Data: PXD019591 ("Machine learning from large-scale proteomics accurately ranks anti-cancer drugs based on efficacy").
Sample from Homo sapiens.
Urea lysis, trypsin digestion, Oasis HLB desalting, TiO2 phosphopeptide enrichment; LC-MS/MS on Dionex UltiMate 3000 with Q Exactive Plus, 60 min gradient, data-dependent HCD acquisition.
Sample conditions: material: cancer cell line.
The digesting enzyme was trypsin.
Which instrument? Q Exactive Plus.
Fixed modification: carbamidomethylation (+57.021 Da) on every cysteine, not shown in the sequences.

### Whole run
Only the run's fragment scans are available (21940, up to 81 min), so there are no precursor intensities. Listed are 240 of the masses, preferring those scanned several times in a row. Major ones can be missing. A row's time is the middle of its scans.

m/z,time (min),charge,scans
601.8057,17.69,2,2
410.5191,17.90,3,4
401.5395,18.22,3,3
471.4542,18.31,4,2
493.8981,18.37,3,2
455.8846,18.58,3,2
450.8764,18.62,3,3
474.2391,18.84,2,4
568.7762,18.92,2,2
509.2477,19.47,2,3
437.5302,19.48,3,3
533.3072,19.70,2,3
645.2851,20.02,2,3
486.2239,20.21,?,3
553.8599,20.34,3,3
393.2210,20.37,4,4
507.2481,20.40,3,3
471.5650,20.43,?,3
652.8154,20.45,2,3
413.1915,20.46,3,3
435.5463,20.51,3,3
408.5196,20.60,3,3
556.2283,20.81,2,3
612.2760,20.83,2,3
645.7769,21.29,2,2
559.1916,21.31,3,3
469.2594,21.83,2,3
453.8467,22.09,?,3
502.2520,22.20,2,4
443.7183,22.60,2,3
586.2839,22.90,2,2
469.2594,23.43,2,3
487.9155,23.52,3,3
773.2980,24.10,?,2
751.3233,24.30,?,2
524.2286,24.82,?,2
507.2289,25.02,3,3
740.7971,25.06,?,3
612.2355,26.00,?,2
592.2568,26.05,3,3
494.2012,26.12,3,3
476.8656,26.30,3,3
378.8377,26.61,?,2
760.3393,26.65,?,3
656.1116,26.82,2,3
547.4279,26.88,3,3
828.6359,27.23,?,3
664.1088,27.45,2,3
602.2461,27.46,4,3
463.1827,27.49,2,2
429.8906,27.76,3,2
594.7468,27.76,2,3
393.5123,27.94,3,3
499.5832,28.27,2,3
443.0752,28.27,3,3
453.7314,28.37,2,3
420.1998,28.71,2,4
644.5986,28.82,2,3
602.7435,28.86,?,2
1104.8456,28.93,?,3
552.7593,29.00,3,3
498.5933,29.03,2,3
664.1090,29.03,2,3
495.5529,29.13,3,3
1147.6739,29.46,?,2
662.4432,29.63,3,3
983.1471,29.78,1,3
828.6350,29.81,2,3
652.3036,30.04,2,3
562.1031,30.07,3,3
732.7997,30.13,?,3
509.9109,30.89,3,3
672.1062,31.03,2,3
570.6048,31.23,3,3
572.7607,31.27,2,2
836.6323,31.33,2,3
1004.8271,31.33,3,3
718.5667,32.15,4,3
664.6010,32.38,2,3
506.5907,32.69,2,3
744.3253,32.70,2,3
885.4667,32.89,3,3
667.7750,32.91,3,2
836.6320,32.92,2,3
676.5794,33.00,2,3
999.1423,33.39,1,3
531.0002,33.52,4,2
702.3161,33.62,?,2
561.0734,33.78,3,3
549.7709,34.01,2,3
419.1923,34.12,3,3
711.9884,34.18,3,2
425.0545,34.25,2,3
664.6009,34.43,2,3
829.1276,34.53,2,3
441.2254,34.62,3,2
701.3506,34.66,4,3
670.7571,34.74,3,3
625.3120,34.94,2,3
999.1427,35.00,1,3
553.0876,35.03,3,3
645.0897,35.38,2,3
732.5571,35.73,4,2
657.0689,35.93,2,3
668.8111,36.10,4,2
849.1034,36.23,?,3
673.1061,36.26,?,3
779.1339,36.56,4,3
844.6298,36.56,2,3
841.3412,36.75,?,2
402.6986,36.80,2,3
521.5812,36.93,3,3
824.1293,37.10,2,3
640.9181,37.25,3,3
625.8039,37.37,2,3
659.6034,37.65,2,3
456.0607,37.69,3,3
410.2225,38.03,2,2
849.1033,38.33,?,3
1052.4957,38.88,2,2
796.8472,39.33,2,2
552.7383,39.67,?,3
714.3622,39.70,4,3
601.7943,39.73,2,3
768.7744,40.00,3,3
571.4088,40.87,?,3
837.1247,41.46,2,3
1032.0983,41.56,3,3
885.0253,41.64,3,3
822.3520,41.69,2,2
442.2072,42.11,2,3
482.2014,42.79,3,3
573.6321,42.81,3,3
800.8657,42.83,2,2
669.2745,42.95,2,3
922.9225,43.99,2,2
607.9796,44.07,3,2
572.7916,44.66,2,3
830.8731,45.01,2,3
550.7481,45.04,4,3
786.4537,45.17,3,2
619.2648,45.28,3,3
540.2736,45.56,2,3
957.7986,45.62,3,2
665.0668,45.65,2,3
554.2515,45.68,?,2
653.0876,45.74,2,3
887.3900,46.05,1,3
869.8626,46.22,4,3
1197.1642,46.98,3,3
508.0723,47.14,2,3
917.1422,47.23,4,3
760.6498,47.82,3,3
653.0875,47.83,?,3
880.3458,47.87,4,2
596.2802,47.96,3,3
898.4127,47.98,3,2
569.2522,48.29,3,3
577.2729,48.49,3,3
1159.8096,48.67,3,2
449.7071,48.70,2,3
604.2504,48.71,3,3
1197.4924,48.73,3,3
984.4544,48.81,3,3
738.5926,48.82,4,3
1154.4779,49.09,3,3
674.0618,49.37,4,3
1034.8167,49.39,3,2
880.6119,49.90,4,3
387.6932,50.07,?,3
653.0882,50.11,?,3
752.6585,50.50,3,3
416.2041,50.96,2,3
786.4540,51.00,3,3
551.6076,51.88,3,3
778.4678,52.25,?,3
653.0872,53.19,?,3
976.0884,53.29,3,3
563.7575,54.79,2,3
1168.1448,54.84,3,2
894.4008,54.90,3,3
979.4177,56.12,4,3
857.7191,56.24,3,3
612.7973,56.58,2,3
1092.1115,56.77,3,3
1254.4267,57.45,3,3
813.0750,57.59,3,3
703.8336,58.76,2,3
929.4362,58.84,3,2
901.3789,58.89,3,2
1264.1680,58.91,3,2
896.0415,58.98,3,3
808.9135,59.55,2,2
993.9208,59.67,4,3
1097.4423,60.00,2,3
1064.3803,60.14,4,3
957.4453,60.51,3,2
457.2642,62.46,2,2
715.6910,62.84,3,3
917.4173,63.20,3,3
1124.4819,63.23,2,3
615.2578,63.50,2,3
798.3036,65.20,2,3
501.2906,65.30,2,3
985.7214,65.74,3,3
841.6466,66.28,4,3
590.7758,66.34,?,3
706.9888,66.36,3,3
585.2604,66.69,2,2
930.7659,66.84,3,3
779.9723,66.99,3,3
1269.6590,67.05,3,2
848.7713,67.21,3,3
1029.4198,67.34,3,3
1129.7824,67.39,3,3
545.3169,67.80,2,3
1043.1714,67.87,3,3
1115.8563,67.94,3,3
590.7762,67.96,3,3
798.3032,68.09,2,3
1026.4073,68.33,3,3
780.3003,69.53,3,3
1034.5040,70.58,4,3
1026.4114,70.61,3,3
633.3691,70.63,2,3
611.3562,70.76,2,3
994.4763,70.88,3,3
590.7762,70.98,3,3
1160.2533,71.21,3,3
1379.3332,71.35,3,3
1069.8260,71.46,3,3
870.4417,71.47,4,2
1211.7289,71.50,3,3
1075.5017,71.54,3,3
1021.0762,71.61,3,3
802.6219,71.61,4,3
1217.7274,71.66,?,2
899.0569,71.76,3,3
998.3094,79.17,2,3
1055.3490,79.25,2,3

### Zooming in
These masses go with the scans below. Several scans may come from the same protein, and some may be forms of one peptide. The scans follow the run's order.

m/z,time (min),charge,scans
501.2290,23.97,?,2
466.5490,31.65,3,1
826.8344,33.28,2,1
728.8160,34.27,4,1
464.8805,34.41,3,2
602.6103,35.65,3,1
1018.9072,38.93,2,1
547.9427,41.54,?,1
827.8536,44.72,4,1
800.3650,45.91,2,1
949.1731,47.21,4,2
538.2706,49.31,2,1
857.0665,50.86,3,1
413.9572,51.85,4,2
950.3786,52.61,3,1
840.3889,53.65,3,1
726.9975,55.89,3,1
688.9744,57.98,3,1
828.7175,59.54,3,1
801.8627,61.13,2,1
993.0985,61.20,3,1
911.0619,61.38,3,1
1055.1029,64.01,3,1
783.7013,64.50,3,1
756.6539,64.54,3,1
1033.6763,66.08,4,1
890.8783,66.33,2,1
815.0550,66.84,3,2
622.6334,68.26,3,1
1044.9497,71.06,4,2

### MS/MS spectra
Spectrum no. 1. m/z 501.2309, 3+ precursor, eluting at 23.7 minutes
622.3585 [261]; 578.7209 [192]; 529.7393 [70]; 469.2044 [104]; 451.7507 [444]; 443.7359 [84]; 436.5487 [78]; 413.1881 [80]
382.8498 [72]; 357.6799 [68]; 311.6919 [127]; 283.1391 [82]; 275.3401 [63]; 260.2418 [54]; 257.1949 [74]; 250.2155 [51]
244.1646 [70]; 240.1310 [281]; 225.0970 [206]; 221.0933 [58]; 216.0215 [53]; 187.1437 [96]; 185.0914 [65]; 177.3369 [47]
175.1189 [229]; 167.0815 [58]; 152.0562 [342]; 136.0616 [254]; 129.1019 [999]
ID: no reliable match

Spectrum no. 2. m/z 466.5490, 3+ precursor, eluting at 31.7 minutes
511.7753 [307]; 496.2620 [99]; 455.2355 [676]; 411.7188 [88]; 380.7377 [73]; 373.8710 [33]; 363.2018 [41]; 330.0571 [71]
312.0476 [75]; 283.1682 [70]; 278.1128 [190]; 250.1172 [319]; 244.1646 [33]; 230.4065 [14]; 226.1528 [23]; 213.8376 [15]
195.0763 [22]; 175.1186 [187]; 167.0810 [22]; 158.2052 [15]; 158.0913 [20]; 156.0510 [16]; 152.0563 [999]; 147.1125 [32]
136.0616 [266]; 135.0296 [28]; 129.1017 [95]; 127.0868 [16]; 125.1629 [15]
ID: (pyro)-QS(ph)PLSQERPHR
Confidence: 99%
From: NFAT activation molecule 1 (NFAM1, Q8NET5)
Peak labels: 158.0913 [y1-NH3], 175.1186 [y1], 278.1128 [b3-H3PO4], 283.1682 [y4^2+], 373.8710 [y9^3+], 411.7188 [y6^2+], 455.2355 [y7^2+], 511.7753 [y8^2+]

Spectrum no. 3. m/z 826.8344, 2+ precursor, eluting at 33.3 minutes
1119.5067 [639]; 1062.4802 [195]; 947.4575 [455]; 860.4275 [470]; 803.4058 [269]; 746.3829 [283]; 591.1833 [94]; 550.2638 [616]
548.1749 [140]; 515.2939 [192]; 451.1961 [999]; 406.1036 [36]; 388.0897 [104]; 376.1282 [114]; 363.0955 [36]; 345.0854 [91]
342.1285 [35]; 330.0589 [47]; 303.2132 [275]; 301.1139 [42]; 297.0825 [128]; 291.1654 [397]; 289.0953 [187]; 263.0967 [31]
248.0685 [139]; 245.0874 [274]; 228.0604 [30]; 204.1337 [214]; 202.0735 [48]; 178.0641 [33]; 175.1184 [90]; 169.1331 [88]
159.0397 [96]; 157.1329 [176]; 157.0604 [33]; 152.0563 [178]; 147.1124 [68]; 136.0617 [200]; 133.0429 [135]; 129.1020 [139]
ID: (carb)-DSCQGDSGGPVVCSGK
Confidence: 85%
From: Serine protease 1 (PRSS1, P00760, Bos taurus), a common contaminant
Peak labels: 129.1020 [y1-H2O], 133.0429 [immonium C(cam)], 147.1124 [y1], 159.0397 [b1], 204.1337 [y2], 228.0604 [b2-H2O], 248.0685 [internal-SC], 289.0953 [internal-CQ], 291.1654 [y3], 301.1139 [internal-QGD], 376.1282 [internal-SCQ], 388.0897 [b3-H2O], 406.1036 [b3], 451.1961 [y4], 550.2638 [y5], 591.1833 [b5], 746.3829 [y7], 803.4058 [y8], 860.4275 [y9], 947.4575 [y10], 1062.4802 [y11], 1119.5067 [y12]

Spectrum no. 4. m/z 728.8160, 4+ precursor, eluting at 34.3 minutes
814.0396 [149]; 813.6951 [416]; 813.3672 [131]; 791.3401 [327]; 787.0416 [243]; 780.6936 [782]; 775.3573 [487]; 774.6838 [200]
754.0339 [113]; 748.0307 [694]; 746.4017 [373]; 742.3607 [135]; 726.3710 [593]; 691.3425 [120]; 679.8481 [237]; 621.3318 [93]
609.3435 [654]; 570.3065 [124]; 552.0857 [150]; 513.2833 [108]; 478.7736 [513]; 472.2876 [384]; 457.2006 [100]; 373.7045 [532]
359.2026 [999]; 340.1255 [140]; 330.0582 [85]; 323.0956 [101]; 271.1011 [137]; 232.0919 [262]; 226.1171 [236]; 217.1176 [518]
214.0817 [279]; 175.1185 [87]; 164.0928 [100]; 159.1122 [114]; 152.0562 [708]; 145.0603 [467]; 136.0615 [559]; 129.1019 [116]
ID: SGSGSVGNGSSRYS(ph)PSQNS(ph)PIHHIPSR
Confidence: 50%
Not ruled out: SGSGSVGNGSS(ph)RYSPSQNS(ph)PIHHIPSR - 10%; SGSGSVGNGS(ph)SRYSPSQNS(ph)PIHHIPSR - 10%; SGSGS(ph)VGNGSSRYSPSQNS(ph)PIHHIPSR - 5%
Localization is not certain.
From: Bcl-2-associated transcription factor 1 (BCLAF1, Q9NYF8), if the peptide is right
Peak labels, taking the likeliest candidate: 145.0603 [b2], 175.1185 [y1], 214.0817 [b3-H2O], 232.0919 [b3], 271.1011 [b4-H2O], 359.2026 [y3], 373.7045 [y6^2+], 457.2006 [b6-H2O], 472.2876 [y4], 478.7736 [y8^2+], 513.2833 [y9-H3PO4^2+], 570.3065 [y10-H3PO4^2+], 609.3435 [y5], 726.3710 [y13-H3PO4^2+], 746.4017 [y6], 775.3573 [y13^2+]

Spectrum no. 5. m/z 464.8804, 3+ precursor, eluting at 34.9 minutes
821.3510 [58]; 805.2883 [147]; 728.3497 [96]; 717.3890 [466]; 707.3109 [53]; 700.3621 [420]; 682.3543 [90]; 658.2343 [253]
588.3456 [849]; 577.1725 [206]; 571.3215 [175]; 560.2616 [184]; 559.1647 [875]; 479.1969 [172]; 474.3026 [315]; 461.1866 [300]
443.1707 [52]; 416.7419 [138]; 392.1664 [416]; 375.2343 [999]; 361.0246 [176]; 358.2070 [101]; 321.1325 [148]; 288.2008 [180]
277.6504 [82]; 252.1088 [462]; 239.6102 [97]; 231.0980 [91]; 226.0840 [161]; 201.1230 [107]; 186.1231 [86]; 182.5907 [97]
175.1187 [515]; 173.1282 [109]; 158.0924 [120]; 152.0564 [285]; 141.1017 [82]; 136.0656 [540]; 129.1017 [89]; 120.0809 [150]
ID: HNS(ph)ASVENVSLR
Confidence: 98%
From: Insulin receptor substrate 2 (IRS2, Q9Y4H2)
Peak labels: 158.0924 [y1-NH3], 173.1282 [internal-SL-CO], 175.1187 [y1], 201.1230 [internal-SL], 252.1088 [b2], 288.2008 [y2], 321.1325 [b3-H3PO4], 358.2070 [y3-NH3], 375.2343 [y3], 392.1664 [b4-H3PO4], 474.3026 [y4], 479.1969 [b5-H3PO4], 559.1647 [b5-H2O], 571.3215 [y5-NH3], 577.1725 [b5], 588.3456 [y5], 658.2343 [b6-H2O], 700.3621 [y6-NH3], 707.3109 [b7-H3PO4], 717.3890 [y6], 805.2883 [b7], 821.3510 [b8-H3PO4]

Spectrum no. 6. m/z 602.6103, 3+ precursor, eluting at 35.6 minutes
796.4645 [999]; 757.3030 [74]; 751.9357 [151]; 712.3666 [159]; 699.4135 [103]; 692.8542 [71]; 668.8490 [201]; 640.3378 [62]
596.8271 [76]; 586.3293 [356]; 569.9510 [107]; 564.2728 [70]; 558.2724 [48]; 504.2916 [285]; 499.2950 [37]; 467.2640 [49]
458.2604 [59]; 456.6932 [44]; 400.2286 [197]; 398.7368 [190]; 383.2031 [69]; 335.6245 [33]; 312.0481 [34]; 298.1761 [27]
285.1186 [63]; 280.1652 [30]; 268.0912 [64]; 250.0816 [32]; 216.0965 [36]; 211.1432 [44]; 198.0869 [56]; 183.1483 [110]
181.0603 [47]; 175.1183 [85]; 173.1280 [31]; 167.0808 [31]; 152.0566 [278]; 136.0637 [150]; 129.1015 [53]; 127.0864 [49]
ID: S(ph)QSSGSSATHPISVPGAR
Confidence: 65%
Not ruled out: SQS(ph)SGSSATHPISVPGAR - 35%
Localization is not certain.
From: Insulin receptor substrate 2 (IRS2, Q9Y4H2)
Peak labels, taking the likeliest candidate: 175.1183 [y1], 183.1483 [internal-PI-CO], 198.0869 [b2-H3PO4], 211.1432 [internal-PI], 216.0965 [internal-QS], 280.1652 [internal-PIS-H2O], 285.1186 [b3-H3PO4], 298.1761 [internal-PIS], 383.2031 [y4-NH3], 398.7368 [y8^2+], 400.2286 [y4], 456.6932 [b10-H3PO4^2+], 458.2604 [y9-H2O^2+], 467.2640 [y9^2+], 499.2950 [y5], 569.9510 [prec-H3PO4^3+], 586.3293 [y6], 596.8271 [y12^2+], 640.3378 [y13^2+], 668.8490 [y14^2+], 699.4135 [y7], 712.3666 [y15^2+], 796.4645 [y8]

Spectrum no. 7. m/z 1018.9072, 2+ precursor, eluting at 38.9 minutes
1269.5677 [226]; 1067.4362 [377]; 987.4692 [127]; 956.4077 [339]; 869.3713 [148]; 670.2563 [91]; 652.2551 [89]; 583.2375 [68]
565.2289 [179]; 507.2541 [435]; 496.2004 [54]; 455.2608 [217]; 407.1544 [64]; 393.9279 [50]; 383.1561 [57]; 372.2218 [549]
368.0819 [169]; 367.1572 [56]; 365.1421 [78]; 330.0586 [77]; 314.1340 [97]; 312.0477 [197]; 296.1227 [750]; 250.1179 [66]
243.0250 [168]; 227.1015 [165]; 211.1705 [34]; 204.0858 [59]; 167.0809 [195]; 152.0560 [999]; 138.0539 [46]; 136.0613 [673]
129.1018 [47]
ID: AES(ph)PESSAIESTQST(ph)PQK
Confidence: 85%
Not ruled out: AES(ph)PESSAIESTQS(ph)TPQK - 10%
Localization is not certain.
From: Sister chromatid cohesion protein PDS5 homolog B (PDS5B, Q9NTI5)
Peak labels, taking the likeliest candidate: 129.1018 [y1-H2O], 296.1227 [internal-PES-H2O], 314.1340 [internal-PES], 367.1572 [b4-H3PO4], 368.0819 [b3], 372.2218 [y3], 455.2608 [y4-H3PO4], 496.2004 [b5-H3PO4], 583.2375 [b6-H3PO4], 670.2563 [b7-H3PO4], 869.3713 [y7], 956.4077 [y8], 987.4692 [y9-H3PO4], 1067.4362 [y9-H2O], 1269.5677 [y11]

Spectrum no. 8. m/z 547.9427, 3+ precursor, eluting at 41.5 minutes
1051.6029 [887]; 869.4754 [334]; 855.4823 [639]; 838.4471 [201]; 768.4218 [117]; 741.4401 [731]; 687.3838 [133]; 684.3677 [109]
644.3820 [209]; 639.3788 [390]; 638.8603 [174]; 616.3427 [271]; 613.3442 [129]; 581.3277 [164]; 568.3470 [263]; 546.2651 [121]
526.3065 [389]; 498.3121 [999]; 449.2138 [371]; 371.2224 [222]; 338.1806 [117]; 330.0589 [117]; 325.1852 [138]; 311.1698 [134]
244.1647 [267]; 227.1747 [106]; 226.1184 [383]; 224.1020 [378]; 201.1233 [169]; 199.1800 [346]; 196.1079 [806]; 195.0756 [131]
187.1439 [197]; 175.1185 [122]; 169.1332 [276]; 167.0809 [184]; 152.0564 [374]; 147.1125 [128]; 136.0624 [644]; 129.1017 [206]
ID: TS(ph)PPQPVNPPRPFK
Confidence: 85%
Not ruled out: T(ph)SPPQPVNPPRPFK - 10%
Localization is not certain.
From: PHD finger protein 20-like protein 1 (PHF20L1, A8MW92)
Peak labels, taking the likeliest candidate: 129.1017 [y1-H2O], 147.1125 [y1], 311.1698 [internal-PVN], 325.1852 [internal-QPV], 371.2224 [y6^2+], 526.3065 [y9^2+], 638.8603 [y11^2+], 644.3820 [y5], 687.3838 [y12^2+], 741.4401 [y6], 855.4823 [y7], 1051.6029 [y9]

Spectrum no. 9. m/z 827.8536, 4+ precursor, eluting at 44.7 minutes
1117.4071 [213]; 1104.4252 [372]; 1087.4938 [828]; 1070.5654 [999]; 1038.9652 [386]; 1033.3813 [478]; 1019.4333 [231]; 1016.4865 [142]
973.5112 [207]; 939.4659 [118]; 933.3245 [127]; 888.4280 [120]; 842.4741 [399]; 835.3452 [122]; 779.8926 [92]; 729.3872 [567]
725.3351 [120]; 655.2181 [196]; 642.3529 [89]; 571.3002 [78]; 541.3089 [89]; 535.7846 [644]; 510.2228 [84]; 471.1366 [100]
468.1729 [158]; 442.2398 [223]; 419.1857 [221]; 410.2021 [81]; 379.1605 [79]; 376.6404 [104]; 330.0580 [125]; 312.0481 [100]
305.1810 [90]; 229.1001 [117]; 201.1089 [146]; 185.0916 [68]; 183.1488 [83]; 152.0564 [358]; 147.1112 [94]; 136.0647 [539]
ID: S(ph)PHS(ph)PSPIATPPSQSSSCSDAPMLSTVHSAK
Confidence: 55%
Not ruled out: SPHS(ph)PS(ph)PIATPPSQSSSCSDAPMLSTVHSAK - 30%; S(ph)PHSPS(ph)PIATPPSQSSSCSDAPMLSTVHSAK - 10%
Localization is not certain.
From: Bcl-2-associated transcription factor 1 (BCLAF1, Q9NYF8)
Peak labels, taking the likeliest candidate: 147.1112 [y1], 185.0916 [internal-PS], 229.1001 [internal-PM], 305.1810 [y3], 376.6404 [b7-H3PO4^2+], 410.2021 [internal-PPSQ], 442.2398 [y4], 471.1366 [b4-H3PO4], 535.7846 [y10^2+], 541.3089 [y5], 571.3002 [y11^2+], 642.3529 [y6], 655.2181 [b6-H3PO4], 725.3351 [y21^3+], 729.3872 [y7], 842.4741 [y8], 973.5112 [y9], 1038.9652 [y20^2+], 1070.5654 [y10], 1087.4938 [y21^2+], 1117.4071 [b10-H2O]

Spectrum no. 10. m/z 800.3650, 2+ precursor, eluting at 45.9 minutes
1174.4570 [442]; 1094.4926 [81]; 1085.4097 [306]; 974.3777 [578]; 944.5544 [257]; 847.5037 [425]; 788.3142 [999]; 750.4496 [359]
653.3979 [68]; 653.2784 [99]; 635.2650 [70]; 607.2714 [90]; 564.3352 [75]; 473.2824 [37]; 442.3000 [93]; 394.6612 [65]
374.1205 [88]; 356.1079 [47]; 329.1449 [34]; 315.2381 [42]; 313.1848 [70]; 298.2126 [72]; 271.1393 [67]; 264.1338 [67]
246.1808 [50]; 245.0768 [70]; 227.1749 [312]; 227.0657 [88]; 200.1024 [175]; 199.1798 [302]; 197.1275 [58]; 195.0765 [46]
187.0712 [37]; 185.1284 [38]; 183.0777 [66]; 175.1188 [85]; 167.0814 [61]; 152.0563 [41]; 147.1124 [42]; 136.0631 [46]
ID: LLAQAEGEPCY(ph)IR
Confidence: 99%
From: Non-receptor tyrosine-protein kinase TYK2 (TYK2, P29597)
Peak labels: 175.1188 [y1], 185.1284 [internal-LA], 187.0712 [internal-EG], 199.1798 [a2], 200.1024 [internal-AQ], 227.1749 [b2], 271.1393 [internal-AQA], 298.2126 [b3], 313.1848 [internal-LAQ], 329.1449 [internal-QAE], 788.3142 [y5], 974.3777 [y7], 1085.4097 [y8-H2O], 1174.4570 [y9]

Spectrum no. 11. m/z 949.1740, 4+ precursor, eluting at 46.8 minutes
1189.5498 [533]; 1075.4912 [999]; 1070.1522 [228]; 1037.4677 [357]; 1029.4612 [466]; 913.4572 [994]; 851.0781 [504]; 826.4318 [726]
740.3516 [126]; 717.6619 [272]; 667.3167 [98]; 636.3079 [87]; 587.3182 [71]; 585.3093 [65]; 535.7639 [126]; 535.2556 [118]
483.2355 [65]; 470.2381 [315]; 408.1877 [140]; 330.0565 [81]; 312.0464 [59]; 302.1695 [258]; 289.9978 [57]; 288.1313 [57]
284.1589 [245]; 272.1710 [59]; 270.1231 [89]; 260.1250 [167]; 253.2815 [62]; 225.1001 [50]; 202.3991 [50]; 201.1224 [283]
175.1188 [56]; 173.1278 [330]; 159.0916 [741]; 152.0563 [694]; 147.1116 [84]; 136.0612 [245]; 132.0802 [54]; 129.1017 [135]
ID: SLTWPPSGS(ph)PSHAGTTPPENGLSEHPCETEQINAK
Confidence: 30%
Not ruled out: SLTWPPSGSPSHAGTT(ph)PPENGLSEHPCETEQINAK - 10%; SLTWPPSGSPS(ph)HAGTTPPENGLSEHPCETEQINAK - 5%; SLTWPPS(ph)GSPSHAGTTPPENGLSEHPCETEQINAK - 5%
Localization is not certain.
From: Nuclear autoantigen Sp-100 (SP100, P23497), if the peptide is right
Peak labels, taking the likeliest candidate: 129.1017 [y1-H2O], 147.1116 [y1], 159.0916 [immonium W], 173.1278 [a2], 201.1224 [b2], 260.1250 [internal-GTT], 284.1589 [b3-H2O], 302.1695 [b3], 470.2381 [b4-H2O], 1075.4912 [y19^2+], 1189.5498 [y10]

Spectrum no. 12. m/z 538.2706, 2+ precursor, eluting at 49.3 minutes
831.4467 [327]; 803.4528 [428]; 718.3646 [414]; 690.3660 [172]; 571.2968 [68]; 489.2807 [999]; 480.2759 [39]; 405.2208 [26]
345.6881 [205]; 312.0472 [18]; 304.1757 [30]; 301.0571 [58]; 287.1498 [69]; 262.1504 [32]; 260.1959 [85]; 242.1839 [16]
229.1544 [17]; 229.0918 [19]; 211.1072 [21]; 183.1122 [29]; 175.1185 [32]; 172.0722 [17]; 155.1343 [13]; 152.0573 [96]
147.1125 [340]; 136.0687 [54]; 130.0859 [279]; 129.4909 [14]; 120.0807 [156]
ID: FRTPS(ph)FLK
Confidence: 80%
Not ruled out: FRT(ph)PSFLK - 10%
Localization is not certain.
From: Alpha-adducin (ADD1, P35611) (or a close relative)
Peak labels, taking the likeliest candidate: 120.0807 [immonium F], 130.0859 [y1-NH3], 147.1125 [y1], 242.1839 [y2-H2O], 260.1959 [y2], 287.1498 [b2-NH3], 304.1757 [b2], 405.2208 [b3], 489.2807 [prec-H3PO4^2+], 571.2968 [b5-H3PO4], 718.3646 [b6-H3PO4], 831.4467 [b7-H3PO4]

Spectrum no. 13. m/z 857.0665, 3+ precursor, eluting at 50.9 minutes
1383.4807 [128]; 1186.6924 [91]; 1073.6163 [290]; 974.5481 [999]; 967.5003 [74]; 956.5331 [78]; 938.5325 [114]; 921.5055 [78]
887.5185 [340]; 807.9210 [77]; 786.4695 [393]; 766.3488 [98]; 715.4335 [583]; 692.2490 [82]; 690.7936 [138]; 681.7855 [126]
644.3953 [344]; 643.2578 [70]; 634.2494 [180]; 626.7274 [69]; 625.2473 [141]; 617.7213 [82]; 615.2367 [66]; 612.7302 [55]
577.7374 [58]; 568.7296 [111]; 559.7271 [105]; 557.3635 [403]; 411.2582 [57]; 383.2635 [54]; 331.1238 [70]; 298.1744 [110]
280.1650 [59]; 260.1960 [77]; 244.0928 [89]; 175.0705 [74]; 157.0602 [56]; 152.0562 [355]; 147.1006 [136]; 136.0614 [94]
ID: SSSSSS(ph)QPEHSAMLVSTAASPSLIK
Confidence: 20%
Not ruled out: SSSSSSQPEHS(ph)AMLVSTAASPSLIK - 15%; SSS(ph)SSSQPEHSAMLVSTAASPSLIK - 15%; SSSS(ph)SSQPEHSAMLVSTAASPSLIK - 10%
Localization is not certain.
From: Lamina-associated polypeptide 2, isoform alpha (TMPO, P42166), if the peptide is right
Peak labels, taking the likeliest candidate: 157.0602 [b2-H2O], 175.0705 [b2], 244.0928 [b3-H2O], 260.1960 [y2], 280.1650 [internal-PSL-H2O], 298.1744 [internal-PSL], 331.1238 [b4-H2O], 411.2582 [internal-PSLI], 557.3635 [y5], 577.7374 [b12-H3PO4^2+], 617.7213 [b12-H2O^2+], 626.7274 [b12^2+], 643.2578 [b13-H3PO4^2+], 644.3953 [y6], 692.2490 [b13^2+], 715.4335 [y7], 786.4695 [y8], 887.5185 [y9], 956.5331 [y10-H2O], 974.5481 [y10], 1073.6163 [y11], 1186.6924 [y12], 1383.4807 [b13]

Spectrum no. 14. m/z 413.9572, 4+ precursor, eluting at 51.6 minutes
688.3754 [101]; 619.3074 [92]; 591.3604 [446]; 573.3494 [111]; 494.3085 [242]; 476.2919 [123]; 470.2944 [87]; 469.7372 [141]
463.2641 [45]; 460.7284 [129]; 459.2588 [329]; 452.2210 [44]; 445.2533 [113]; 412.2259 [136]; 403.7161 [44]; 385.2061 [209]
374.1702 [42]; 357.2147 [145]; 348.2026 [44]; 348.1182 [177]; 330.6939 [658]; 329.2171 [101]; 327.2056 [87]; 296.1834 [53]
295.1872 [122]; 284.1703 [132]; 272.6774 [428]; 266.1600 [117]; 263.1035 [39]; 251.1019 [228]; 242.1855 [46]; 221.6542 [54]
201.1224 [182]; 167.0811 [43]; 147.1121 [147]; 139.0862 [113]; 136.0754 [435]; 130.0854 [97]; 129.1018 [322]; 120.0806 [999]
ID: LKDLFDYS(ph)PPLHK
Confidence: 99%
From: Bcl-2-associated transcription factor 1 (BCLAF1, Q9NYF8)
Peak labels: 120.0806 [immonium F], 129.1018 [y1-H2O], 130.0854 [y1-NH3], 136.0754 [immonium Y], 147.1121 [y1], 242.1855 [b2], 263.1035 [internal-FD], 266.1600 [y2-H2O], 284.1703 [y2], 296.1834 [y5^2+], 329.2171 [a3], 330.6939 [y6-H3PO4^2+], 348.2026 [internal-PLH], 357.2147 [b3], 412.2259 [y7-H3PO4^2+], 445.2533 [internal-PPLH], 469.7372 [y8-H3PO4^2+], 470.2944 [b4], 494.3085 [y4], 591.3604 [y5]

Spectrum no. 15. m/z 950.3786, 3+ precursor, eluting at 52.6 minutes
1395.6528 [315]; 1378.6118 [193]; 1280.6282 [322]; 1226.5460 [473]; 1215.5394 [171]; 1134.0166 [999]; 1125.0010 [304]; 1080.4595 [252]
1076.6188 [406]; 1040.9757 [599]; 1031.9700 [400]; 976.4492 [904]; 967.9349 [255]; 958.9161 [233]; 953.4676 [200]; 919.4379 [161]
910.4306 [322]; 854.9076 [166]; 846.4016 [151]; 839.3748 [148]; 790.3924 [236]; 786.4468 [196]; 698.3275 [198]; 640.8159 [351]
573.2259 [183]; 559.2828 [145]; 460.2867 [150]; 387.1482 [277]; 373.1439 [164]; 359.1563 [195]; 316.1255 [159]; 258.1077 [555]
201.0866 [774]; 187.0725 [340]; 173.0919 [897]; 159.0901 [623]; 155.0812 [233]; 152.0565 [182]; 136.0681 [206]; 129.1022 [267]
ID: AEGEWEDQEALDYFS(ph)DKES(ph)GKQK
Confidence: 75%
Not ruled out: AEGEWEDQEALDY(ph)FSDKES(ph)GKQK - 10%
Localization is not certain.
From: Bcl-2-associated transcription factor 1 (BCLAF1, Q9NYF8)
Peak labels, taking the likeliest candidate: 129.1022 [y1-H2O], 159.0901 [immonium W], 173.0919 [a2], 201.0866 [b2], 258.1077 [b3], 359.1563 [a4], 387.1482 [b4], 460.2867 [y4], 573.2259 [b5], 786.4468 [y7-H3PO4], 839.3748 [y14-H3PO4^2+], 967.9349 [y16-H3PO4^2+], 1215.5394 [y10-H3PO4], 1378.6118 [y11-H3PO4]

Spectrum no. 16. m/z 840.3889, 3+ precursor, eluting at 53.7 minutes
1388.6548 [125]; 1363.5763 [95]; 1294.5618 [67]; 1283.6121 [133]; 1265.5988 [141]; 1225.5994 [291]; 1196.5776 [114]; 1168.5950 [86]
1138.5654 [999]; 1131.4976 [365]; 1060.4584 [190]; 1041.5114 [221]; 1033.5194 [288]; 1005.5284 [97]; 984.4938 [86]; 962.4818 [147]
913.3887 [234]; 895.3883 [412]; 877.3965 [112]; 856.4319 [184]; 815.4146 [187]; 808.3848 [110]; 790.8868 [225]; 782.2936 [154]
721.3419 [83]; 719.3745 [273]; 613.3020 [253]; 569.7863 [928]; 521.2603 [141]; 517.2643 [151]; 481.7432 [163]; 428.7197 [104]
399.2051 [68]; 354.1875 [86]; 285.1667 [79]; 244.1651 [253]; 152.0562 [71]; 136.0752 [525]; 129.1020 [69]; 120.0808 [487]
ID: RQS(ph)FGGSLFAYSPGGAHGMLSSPK
Confidence: 95%
From: AT-rich interactive domain-containing protein 3A (ARID3A, Q99856)
Peak labels: 120.0808 [immonium F], 129.1020 [y1-H2O], 136.0752 [immonium Y], 244.1651 [y2], 285.1667 [b2], 354.1875 [b3-H3PO4], 428.7197 [y8^2+], 481.7432 [b9-H3PO4^2+], 517.2643 [b10-H3PO4^2+], 521.2603 [y11^2+], 569.7863 [y12^2+], 613.3020 [y13^2+], 719.3745 [y7], 721.3419 [y15-H2O^2+], 782.2936 [b7-H2O], 815.4146 [b8-H3PO4], 856.4319 [y8], 895.3883 [b8-H2O], 913.3887 [b8], 962.4818 [b9-H3PO4], 984.4938 [y10], 1033.5194 [b10-H3PO4], 1041.5114 [y11], 1060.4584 [b9], 1131.4976 [b10], 1138.5654 [y12], 1196.5776 [b11-H3PO4], 1225.5994 [y13], 1283.6121 [b12-H3PO4], 1294.5618 [b11], 1363.5763 [b12-H2O], 1388.6548 [y14]

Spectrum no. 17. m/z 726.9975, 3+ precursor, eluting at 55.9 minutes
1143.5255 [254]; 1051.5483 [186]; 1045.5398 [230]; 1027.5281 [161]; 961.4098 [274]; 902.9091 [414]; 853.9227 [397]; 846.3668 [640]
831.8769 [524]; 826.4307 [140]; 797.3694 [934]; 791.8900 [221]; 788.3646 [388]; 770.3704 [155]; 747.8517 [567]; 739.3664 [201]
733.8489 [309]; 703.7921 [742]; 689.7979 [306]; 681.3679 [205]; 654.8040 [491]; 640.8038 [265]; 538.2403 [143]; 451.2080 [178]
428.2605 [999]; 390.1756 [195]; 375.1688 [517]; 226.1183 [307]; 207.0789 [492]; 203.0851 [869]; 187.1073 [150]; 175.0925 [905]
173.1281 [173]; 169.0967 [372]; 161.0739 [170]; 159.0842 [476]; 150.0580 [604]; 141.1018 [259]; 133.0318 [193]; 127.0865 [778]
ID: LSSESHHGGS(ph)PIHWVLPAGM
Confidence: 50%
Not ruled out: LS(ph)SESHHGGSPIHWVLPAGM - 15%; LSSES(ph)HHGGSPIHWVLPAGM - 10%; LSS(ph)ESHHGGSPIHWVLPAGM - 10%
Localization is not certain.
From: YTH domain-containing protein 1 (YTHDC1, Q96MU7)
Peak labels, taking the likeliest candidate: 150.0580 [y1], 173.1281 [a2], 207.0789 [y2], 226.1183 [internal-PAG], 375.1688 [y4], 654.8040 [b13-H3PO4^2+], 703.7921 [b13^2+], 747.8517 [b14-H3PO4^2+], 846.3668 [b15^2+], 853.9227 [b16-H3PO4^2+], 902.9091 [b16^2+], 961.4098 [b10-H3PO4]

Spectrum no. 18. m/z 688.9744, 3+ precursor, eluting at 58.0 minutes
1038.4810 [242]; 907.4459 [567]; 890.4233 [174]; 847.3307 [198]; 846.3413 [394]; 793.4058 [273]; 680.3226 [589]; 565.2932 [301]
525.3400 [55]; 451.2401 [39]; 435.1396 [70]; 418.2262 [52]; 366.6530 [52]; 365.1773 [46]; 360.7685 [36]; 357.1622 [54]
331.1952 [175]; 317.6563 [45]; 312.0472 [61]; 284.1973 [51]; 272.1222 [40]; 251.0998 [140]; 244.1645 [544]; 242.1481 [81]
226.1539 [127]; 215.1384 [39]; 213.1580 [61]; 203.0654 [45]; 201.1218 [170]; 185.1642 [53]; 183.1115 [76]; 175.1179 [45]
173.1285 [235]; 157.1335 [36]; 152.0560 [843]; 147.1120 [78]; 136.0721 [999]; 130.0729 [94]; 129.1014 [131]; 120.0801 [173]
ID: QRS(ph)PLSDYMNLDFSSPK
Confidence: 85%
Not ruled out: QRSPLS(ph)DYMNLDFSSPK - 10%
Localization is not certain.
From: Insulin receptor substrate 2 (IRS2, Q9Y4H2)
Peak labels, taking the likeliest candidate: 120.0801 [immonium F], 129.1014 [y1-H2O], 136.0721 [immonium Y], 147.1120 [y1], 173.1285 [internal-LS-CO], 183.1115 [internal-LS-H2O], 201.1218 [internal-LS], 203.0654 [internal-SD], 226.1539 [y2-H2O], 244.1645 [y2], 272.1222 [internal-SSP], 331.1952 [y3], 366.6530 [b6-NH3^2+], 418.2262 [y4], 435.1396 [b3-NH3], 451.2401 [b4-H3PO4], 565.2932 [y5], 680.3226 [y6], 793.4058 [y7], 846.3413 [b7-H2O], 847.3307 [b7-NH3], 890.4233 [y8-NH3], 907.4459 [y8], 1038.4810 [y9]

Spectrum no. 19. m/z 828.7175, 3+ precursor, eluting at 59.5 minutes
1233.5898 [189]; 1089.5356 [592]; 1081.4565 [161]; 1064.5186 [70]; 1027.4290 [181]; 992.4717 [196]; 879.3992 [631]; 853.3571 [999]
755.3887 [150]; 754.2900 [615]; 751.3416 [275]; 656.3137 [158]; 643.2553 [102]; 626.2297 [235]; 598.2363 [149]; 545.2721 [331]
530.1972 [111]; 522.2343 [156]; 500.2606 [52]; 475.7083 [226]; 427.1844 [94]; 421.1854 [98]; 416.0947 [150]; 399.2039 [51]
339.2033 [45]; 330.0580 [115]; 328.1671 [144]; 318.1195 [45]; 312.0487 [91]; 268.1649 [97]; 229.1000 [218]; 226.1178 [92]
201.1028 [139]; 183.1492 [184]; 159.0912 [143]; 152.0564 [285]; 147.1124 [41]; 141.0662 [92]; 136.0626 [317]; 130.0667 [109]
ID: (pyro)-QHS(ph)PIQVPMVAGSPLGATQTCNK
Confidence: 99%
From: Protein BANP (BANP, Q8N9N5)
Peak labels: 147.1124 [y1], 229.1000 [internal-PM], 268.1649 [internal-PLG], 318.1195 [b3-H3PO4], 328.1671 [internal-VPM], 339.2033 [internal-PIQ], 399.2039 [internal-PMVA], 416.0947 [b3], 421.1854 [y3], 427.1844 [b7^2+], 475.7083 [b8^2+], 522.2343 [y4], 545.2721 [y10^2+], 598.2363 [a5], 626.2297 [b5], 656.3137 [b6-H3PO4], 751.3416 [y6], 754.2900 [b6], 755.3887 [b7-H3PO4], 853.3571 [b7], 879.3992 [y8], 992.4717 [y9], 1081.4565 [b9], 1089.5356 [y10], 1233.5898 [y12]

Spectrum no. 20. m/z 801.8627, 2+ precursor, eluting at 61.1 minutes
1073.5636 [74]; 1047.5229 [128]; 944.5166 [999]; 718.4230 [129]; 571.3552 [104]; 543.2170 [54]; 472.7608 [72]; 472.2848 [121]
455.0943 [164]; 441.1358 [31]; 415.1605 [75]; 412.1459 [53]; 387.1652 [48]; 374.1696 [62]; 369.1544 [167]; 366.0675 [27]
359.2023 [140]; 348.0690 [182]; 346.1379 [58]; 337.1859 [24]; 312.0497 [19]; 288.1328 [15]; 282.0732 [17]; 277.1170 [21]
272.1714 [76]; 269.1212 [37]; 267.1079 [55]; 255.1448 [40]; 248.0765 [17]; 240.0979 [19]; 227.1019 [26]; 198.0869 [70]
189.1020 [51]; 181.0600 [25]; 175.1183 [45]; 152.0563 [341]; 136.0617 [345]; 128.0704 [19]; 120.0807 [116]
ID: QS(ph)SFEPEFVISPR
Confidence: 70%
Not ruled out: QSS(ph)FEPEFVISPR - 30%
Localization is not certain.
From: RecQ-mediated genome instability protein 1 (RMI1, Q9H9A7)
Peak labels, taking the likeliest candidate: 120.0807 [immonium F], 175.1183 [y1], 198.0869 [b2-H3PO4], 227.1019 [internal-EP], 255.1448 [y2-NH3], 272.1714 [y2], 277.1170 [internal-FE], 359.2023 [y3], 366.0675 [b3-NH3], 374.1696 [internal-FEP], 472.2848 [y4], 472.7608 [y8^2+], 571.3552 [y5], 718.4230 [y6], 944.5166 [y8], 1073.5636 [y9]

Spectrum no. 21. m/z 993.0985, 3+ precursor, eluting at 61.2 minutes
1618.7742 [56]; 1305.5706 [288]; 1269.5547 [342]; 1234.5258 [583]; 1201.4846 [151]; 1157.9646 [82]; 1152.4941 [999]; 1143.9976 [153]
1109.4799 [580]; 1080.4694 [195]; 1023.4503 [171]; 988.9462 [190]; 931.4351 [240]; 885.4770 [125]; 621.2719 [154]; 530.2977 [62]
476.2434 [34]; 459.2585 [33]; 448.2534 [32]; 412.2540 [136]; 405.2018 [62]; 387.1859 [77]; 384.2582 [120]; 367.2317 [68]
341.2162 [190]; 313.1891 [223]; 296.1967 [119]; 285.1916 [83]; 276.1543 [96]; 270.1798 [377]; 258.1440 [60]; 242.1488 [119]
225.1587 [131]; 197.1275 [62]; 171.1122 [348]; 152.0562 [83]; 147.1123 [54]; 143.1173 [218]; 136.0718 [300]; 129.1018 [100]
ID: GLVAAYSGDS(ph)DNEEELVERLESEEEK
Confidence: 98%
From: RNA-binding protein 5 (RBM5, P52756)
Peak labels: 129.1018 [y1-H2O], 143.1173 [a2], 147.1123 [y1], 171.1122 [b2], 242.1488 [internal-VAA], 258.1440 [y2-H2O], 270.1798 [b3], 276.1543 [y2], 341.2162 [b4], 384.2582 [a5], 387.1859 [y3-H2O], 412.2540 [b5], 621.2719 [y5], 931.4351 [y15^2+], 988.9462 [y16^2+], 1023.4503 [y17-H3PO4^2+], 1109.4799 [y19-H3PO4^2+], 1234.5258 [y21-H3PO4^2+], 1305.5706 [y23-H3PO4^2+], 1618.7742 [y13]

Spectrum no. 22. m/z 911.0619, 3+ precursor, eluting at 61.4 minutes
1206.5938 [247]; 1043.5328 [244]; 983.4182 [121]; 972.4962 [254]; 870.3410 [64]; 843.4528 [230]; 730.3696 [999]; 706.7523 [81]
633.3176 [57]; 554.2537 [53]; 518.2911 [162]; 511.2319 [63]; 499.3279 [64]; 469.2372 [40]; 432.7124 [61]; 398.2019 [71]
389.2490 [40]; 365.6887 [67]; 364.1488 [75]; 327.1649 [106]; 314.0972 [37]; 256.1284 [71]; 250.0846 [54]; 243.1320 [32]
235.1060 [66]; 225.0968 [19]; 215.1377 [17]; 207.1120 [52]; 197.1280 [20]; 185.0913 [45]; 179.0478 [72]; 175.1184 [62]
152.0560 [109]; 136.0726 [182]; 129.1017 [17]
ID: SHLSES(ph)CSIESDIYAEIPDETLR
Confidence: 45%
Not ruled out: SHLSESCS(ph)IESDIYAEIPDETLR - 40%; SHLSESCSIES(ph)DIYAEIPDETLR - 10%
Localization is not certain.
From: Protein-tyrosine kinase 2-beta (PTK2B, Q14289)
Peak labels, taking the likeliest candidate: 175.1184 [y1], 197.1280 [internal-TL-H2O], 207.1120 [internal-YA-CO], 215.1377 [internal-TL], 225.0968 [b2], 235.1060 [internal-YA], 243.1320 [internal-IE], 364.1488 [internal-YAE], 365.6887 [y6^2+], 389.2490 [y3], 518.2911 [y4], 554.2537 [b5], 633.3176 [y5], 706.7523 [b12^2+], 730.3696 [y6], 843.4528 [y7], 870.3410 [b8-H3PO4], 972.4962 [y8], 983.4182 [b9-H3PO4], 1043.5328 [y9], 1206.5938 [y10]

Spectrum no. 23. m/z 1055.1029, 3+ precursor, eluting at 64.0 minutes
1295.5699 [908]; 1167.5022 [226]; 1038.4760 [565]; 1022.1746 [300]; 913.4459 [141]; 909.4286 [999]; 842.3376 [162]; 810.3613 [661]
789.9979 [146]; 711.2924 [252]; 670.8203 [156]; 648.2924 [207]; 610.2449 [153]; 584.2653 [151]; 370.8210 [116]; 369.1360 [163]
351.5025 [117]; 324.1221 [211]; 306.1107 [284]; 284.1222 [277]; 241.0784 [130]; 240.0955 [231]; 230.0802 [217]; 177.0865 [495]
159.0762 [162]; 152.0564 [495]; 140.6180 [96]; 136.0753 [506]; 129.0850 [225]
ID: DIDHETVVEEQIIGENS(ph)PPDYSEYM(ox)TG
Confidence: 75%
Not ruled out: DIDHETVVEEQIIGENSPPDYS(ph)EYM(ox)TG - 10%
Localization is not certain.
From: Transcriptional repressor protein YY1 (YY1, P25490)
Peak labels, taking the likeliest candidate: 136.0753 [immonium Y], 159.0762 [y2-H2O], 177.0865 [y2], 306.1107 [y3-H2O], 324.1221 [y3], 584.2653 [b10^2+], 610.2449 [b5], 648.2924 [b11^2+], 711.2924 [b6], 810.3613 [b7], 909.4286 [b8], 1038.4760 [b9], 1295.5699 [b11]

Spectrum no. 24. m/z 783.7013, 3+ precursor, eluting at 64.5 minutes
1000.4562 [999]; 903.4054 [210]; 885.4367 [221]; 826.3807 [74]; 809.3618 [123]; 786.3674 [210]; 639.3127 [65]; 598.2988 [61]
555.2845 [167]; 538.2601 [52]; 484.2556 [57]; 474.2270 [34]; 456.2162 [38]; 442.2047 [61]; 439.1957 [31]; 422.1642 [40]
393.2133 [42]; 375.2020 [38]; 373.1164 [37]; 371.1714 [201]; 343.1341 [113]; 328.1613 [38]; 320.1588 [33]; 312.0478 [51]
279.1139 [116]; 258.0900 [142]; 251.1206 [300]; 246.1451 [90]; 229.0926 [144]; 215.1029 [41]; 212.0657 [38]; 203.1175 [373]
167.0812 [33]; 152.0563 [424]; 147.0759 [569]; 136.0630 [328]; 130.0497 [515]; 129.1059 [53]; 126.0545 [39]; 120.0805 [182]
ID: none found

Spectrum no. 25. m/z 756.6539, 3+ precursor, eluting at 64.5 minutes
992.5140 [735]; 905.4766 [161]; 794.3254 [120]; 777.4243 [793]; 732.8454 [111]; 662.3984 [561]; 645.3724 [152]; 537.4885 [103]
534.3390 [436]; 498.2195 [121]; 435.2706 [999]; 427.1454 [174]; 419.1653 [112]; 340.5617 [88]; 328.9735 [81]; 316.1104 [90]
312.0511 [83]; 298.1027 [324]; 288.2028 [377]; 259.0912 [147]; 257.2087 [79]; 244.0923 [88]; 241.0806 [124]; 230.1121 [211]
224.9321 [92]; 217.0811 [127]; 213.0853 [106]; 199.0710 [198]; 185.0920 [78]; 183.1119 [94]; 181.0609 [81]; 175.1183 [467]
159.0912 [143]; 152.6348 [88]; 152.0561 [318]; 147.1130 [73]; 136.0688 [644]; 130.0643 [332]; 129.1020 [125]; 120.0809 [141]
ID: EGEEVYSWS(ph)ESQDQVFLR
Confidence: 50%
Not ruled out: EGEEVYS(ph)WSESQDQVFLR - 40%
Localization is not certain.
From: Integrator complex subunit 1 (INTS1, Q8N201)
Peak labels, taking the likeliest candidate: 120.0809 [immonium F], 159.0912 [immonium W], 175.1183 [y1], 199.0710 [internal-ES-H2O], 217.0811 [internal-ES], 241.0806 [internal-EE-H2O], 244.0923 [internal-QD], 259.0912 [internal-EE], 288.2028 [y2], 298.1027 [b3-H2O], 316.1104 [b3], 427.1454 [b4-H2O], 435.2706 [y3], 534.3390 [y4], 645.3724 [y5-NH3], 662.3984 [y5], 777.4243 [y6], 794.3254 [b7], 905.4766 [y7], 992.5140 [y8]

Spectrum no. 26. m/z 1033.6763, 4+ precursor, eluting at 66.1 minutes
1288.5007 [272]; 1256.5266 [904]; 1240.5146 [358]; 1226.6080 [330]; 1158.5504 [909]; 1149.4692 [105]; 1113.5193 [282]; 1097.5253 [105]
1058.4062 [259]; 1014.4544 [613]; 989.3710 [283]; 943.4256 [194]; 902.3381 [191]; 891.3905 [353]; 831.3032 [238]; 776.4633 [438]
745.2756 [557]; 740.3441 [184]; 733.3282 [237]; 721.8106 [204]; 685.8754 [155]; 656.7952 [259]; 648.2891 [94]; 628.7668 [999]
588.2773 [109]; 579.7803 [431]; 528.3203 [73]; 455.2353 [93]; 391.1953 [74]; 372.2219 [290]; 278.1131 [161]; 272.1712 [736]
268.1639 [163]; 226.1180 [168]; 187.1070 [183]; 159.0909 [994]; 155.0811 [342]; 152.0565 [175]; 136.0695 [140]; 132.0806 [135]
ID: DTFEHDPSES(ph)IDEFNKSSATSGDIWPGLSAYDNS(ph)PR
Confidence: 20%
Not ruled out: DTFEHDPSESIDEFNKSS(ph)ATSGDIWPGLSAYDNS(ph)PR - 20%; DTFEHDPSESIDEFNKS(ph)SATSGDIWPGLSAYDNS(ph)PR - 20%; DTFEHDPSESIDEFNKSSATS(ph)GDIWPGLSAYDNS(ph)PR - 20%
Localization is not certain.
From: Bcl-2-associated transcription factor 1 (BCLAF1, Q9NYF8), if the peptide is right
Peak labels, taking the likeliest candidate: 155.0811 [internal-PG], 159.0909 [immonium W], 268.1639 [internal-PGL], 272.1712 [y2], 455.2353 [y4-H3PO4], 579.7803 [y11-H3PO4^2+], 628.7668 [y11^2+], 721.8106 [y12^2+], 733.3282 [y6-H3PO4], 745.2756 [b6], 831.3032 [y6], 891.3905 [y8-H3PO4], 902.3381 [y7], 989.3710 [y8], 1058.4062 [b9], 1158.5504 [y11-H3PO4], 1240.5146 [b11-H3PO4], 1256.5266 [y11]

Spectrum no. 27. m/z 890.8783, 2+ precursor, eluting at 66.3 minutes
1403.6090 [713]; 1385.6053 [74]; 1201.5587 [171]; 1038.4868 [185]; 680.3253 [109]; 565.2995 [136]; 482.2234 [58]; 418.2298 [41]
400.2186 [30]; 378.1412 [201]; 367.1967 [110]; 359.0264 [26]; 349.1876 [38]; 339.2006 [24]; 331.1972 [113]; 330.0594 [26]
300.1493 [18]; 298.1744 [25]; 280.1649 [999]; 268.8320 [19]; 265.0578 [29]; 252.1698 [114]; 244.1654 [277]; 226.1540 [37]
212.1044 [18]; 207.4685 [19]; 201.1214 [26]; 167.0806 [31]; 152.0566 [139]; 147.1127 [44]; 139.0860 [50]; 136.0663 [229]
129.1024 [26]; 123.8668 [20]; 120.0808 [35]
Relative to scan 18, this peptide measures about 284.16 Da lighter. Shared peaks include that scan's y1, y2, y3, y4, y5, y6 and y9.
ID: S(ph)PLSDYMNLDFSSPK
Confidence: 99%
From: Insulin receptor substrate 2 (IRS2, Q9Y4H2)
Peak labels: 120.0808 [immonium F], 129.1024 [y1-H2O], 147.1127 [y1], 167.0806 [b2-H3PO4], 201.1214 [internal-LS], 226.1540 [y2-H2O], 244.1654 [y2], 265.0578 [b2], 280.1649 [b3-H3PO4], 298.1744 [internal-PLS], 331.1972 [y3], 367.1967 [b4-H3PO4], 378.1412 [b3], 400.2186 [y4-H2O], 418.2298 [y4], 482.2234 [b5-H3PO4], 565.2995 [y5], 680.3253 [y6], 1038.4868 [y9], 1201.5587 [y10], 1385.6053 [y12-H2O], 1403.6090 [y12]

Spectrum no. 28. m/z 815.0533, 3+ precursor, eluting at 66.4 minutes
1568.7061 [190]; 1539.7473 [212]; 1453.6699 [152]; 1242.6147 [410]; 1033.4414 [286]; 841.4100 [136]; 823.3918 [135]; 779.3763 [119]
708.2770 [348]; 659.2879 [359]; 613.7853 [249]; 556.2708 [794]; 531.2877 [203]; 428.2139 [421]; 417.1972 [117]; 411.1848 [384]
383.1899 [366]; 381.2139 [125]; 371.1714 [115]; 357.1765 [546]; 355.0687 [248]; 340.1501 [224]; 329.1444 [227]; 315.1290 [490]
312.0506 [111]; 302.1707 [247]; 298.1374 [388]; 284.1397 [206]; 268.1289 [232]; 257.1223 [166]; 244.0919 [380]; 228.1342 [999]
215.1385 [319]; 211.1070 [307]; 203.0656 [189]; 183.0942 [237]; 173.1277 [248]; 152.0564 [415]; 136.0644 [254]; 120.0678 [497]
ID: LNEAQPSTIATS(ph)MRDSLIDSLT
Confidence: 25%
Not ruled out: LNEAQPSTIATSMRDSLIDS(ph)LT - 25%; LNEAQPSTIATSMRDS(ph)LIDSLT - 25%; LNEAQPSTIAT(ph)SMRDSLIDSLT - 15%
Localization is not certain.
From: Eukaryotic translation initiation factor 6 (EIF6, P56537)
Peak labels, taking the likeliest candidate: 120.0678 [y1], 203.0656 [internal-DS], 211.1070 [b2-NH3], 215.1385 [y2-H2O], 228.1342 [b2], 244.0919 [internal-NE], 302.1707 [y3-H2O], 315.1290 [internal-NEA], 329.1444 [internal-EAQ], 340.1501 [b3-NH3], 357.1765 [b3], 411.1848 [b4-NH3], 417.1972 [y4-H2O], 428.2139 [b4], 556.2708 [b5], 659.2879 [y11^2+], 823.3918 [b8-H2O], 841.4100 [b8]

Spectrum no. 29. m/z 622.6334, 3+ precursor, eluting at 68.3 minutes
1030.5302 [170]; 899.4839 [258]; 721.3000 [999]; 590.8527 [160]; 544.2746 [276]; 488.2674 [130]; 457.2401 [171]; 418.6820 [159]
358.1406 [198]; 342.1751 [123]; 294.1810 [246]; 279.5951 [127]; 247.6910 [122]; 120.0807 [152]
ID: LRSGS(ph)ASPMELLSYFK
Confidence: 40%
Not ruled out: LRS(ph)GSASPMELLSYFK - 35%; LRSGSAS(ph)PMELLSYFK - 15%
Localization is not certain.
From: Myeloperoxidase (MPO, P05164)
Peak labels, taking the likeliest candidate: 120.0807 [immonium F], 294.1810 [y2], 358.1406 [internal-PME], 418.6820 [b8^2+], 457.2401 [y3], 544.2746 [y4], 721.3000 [b7-H2O], 899.4839 [y7], 1030.5302 [y8]

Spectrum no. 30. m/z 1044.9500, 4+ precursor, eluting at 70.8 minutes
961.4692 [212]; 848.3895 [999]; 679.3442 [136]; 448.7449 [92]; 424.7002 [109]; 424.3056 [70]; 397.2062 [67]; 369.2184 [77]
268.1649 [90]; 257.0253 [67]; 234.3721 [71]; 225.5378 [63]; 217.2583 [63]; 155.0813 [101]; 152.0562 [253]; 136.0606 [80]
ID: DPSVDITQDLVDESEEERFDDMSS(ph)PGLELPSCELSR
Confidence: 30%
Not ruled out: DPS(ph)VDITQDLVDESEEERFDDMSSPGLELPSCELSR - 10%; DPSVDITQDLVDES(ph)EEERFDDMSSPGLELPSCELSR - 10%; DPSVDITQDLVDESEEERFDDMS(ph)SPGLELPSCELSR - 5%
Localization is not certain.
From: Serine/threonine-protein phosphatase 4 regulatory subunit 3A (PPP4R3A, Q6IN85), if the peptide is right
Peak labels, taking the likeliest candidate: 155.0813 [internal-PG], 268.1649 [internal-PGL], 397.2062 [internal-PGLE], 424.7002 [y7^2+], 679.3442 [y12^2+], 848.3895 [y7], 961.4692 [y8]

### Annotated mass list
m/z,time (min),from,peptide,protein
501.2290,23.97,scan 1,unlabelled,-
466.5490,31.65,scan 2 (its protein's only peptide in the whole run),(pyro)-QS(ph)PLSQERPHR,NFAM1 (rests on one peptide)
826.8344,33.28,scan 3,(carb)-DSCQGDSGGPVVCSGK,"PRSS1 of Bos taurus, a contaminant"
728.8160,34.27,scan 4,SGSGSVGNGSSRYS(ph)PSQNS(ph)PIHHIPSR (uncertain),"BCLAF1, if the peptide is right"
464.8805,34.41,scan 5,HNS(ph)ASVENVSLR,IRS2
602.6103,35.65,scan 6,S(ph)QSSGSSATHPISVPGAR (site uncertain),IRS2
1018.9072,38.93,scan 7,AES(ph)PESSAIESTQST(ph)PQK (site uncertain),PDS5B
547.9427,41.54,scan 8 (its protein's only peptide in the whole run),TS(ph)PPQPVNPPRPFK (site uncertain),PHF20L1 (rests on one peptide)
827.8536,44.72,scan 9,S(ph)PHS(ph)PSPIATPPSQSSSCSDAPMLSTVHSAK (site uncertain),BCLAF1
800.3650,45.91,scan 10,LLAQAEGEPCY(ph)IR,TYK2
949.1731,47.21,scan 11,SLTWPPSGS(ph)PSHAGTTPPENGLSEHPCETEQINAK (only a guess),"SP100, if the peptide is right"
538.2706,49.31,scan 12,FRTPS(ph)FLK (site uncertain),ADD1 (or a close relative)
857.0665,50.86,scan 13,SSSSSS(ph)QPEHSAMLVSTAASPSLIK (only a guess),"TMPO, if the peptide is right"
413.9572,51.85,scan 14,LKDLFDYS(ph)PPLHK,BCLAF1
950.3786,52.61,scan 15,AEGEWEDQEALDYFS(ph)DKES(ph)GKQK (site uncertain),BCLAF1
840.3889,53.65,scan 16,RQS(ph)FGGSLFAYSPGGAHGMLSSPK,ARID3A
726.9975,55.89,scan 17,LSSESHHGGS(ph)PIHWVLPAGM (site uncertain),YTHDC1
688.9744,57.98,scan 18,QRS(ph)PLSDYMNLDFSSPK (site uncertain),IRS2
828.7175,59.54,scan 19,(pyro)-QHS(ph)PIQVPMVAGSPLGATQTCNK,BANP
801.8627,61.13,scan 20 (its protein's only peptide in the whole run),QS(ph)SFEPEFVISPR (site uncertain),RMI1 (rests on one peptide)
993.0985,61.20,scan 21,GLVAAYSGDS(ph)DNEEELVERLESEEEK,RBM5
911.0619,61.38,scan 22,SHLSES(ph)CSIESDIYAEIPDETLR (site uncertain),PTK2B
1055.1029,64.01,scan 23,DIDHETVVEEQIIGENS(ph)PPDYSEYM(ox)TG (site uncertain),YY1
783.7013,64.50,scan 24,unlabelled,-
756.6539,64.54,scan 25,EGEEVYSWS(ph)ESQDQVFLR (site uncertain),INTS1
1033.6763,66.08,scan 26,DTFEHDPSES(ph)IDEFNKSSATSGDIWPGLSAYDNS(ph)PR (only a guess),"BCLAF1, if the peptide is right"
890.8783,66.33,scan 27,S(ph)PLSDYMNLDFSSPK,IRS2
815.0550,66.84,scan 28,LNEAQPSTIATS(ph)MRDSLIDSLT (site uncertain),EIF6
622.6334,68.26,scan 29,LRSGS(ph)ASPMELLSYFK (site uncertain),MPO
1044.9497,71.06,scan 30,DPSVDITQDLVDESEEERFDDMSS(ph)PGLELPSCELSR (only a guess),"PPP4R3A, if the peptide is right"

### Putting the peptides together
- Scans 5, 6, 18 and 27: 4 peptides of Insulin receptor substrate 2 (IRS2, Q9Y4H2). These scans cover residues 306-323, 971-987 and 1172-1183 of its 1338 residues.
- Scans 9, 14 and 15: 3 peptides of Bcl-2-associated transcription factor 1 (BCLAF1, Q9NYF8). These scans cover residues 225-255, 371-393 and 505-517 of its 920 residues. Scans 4 and 26 may belong here too.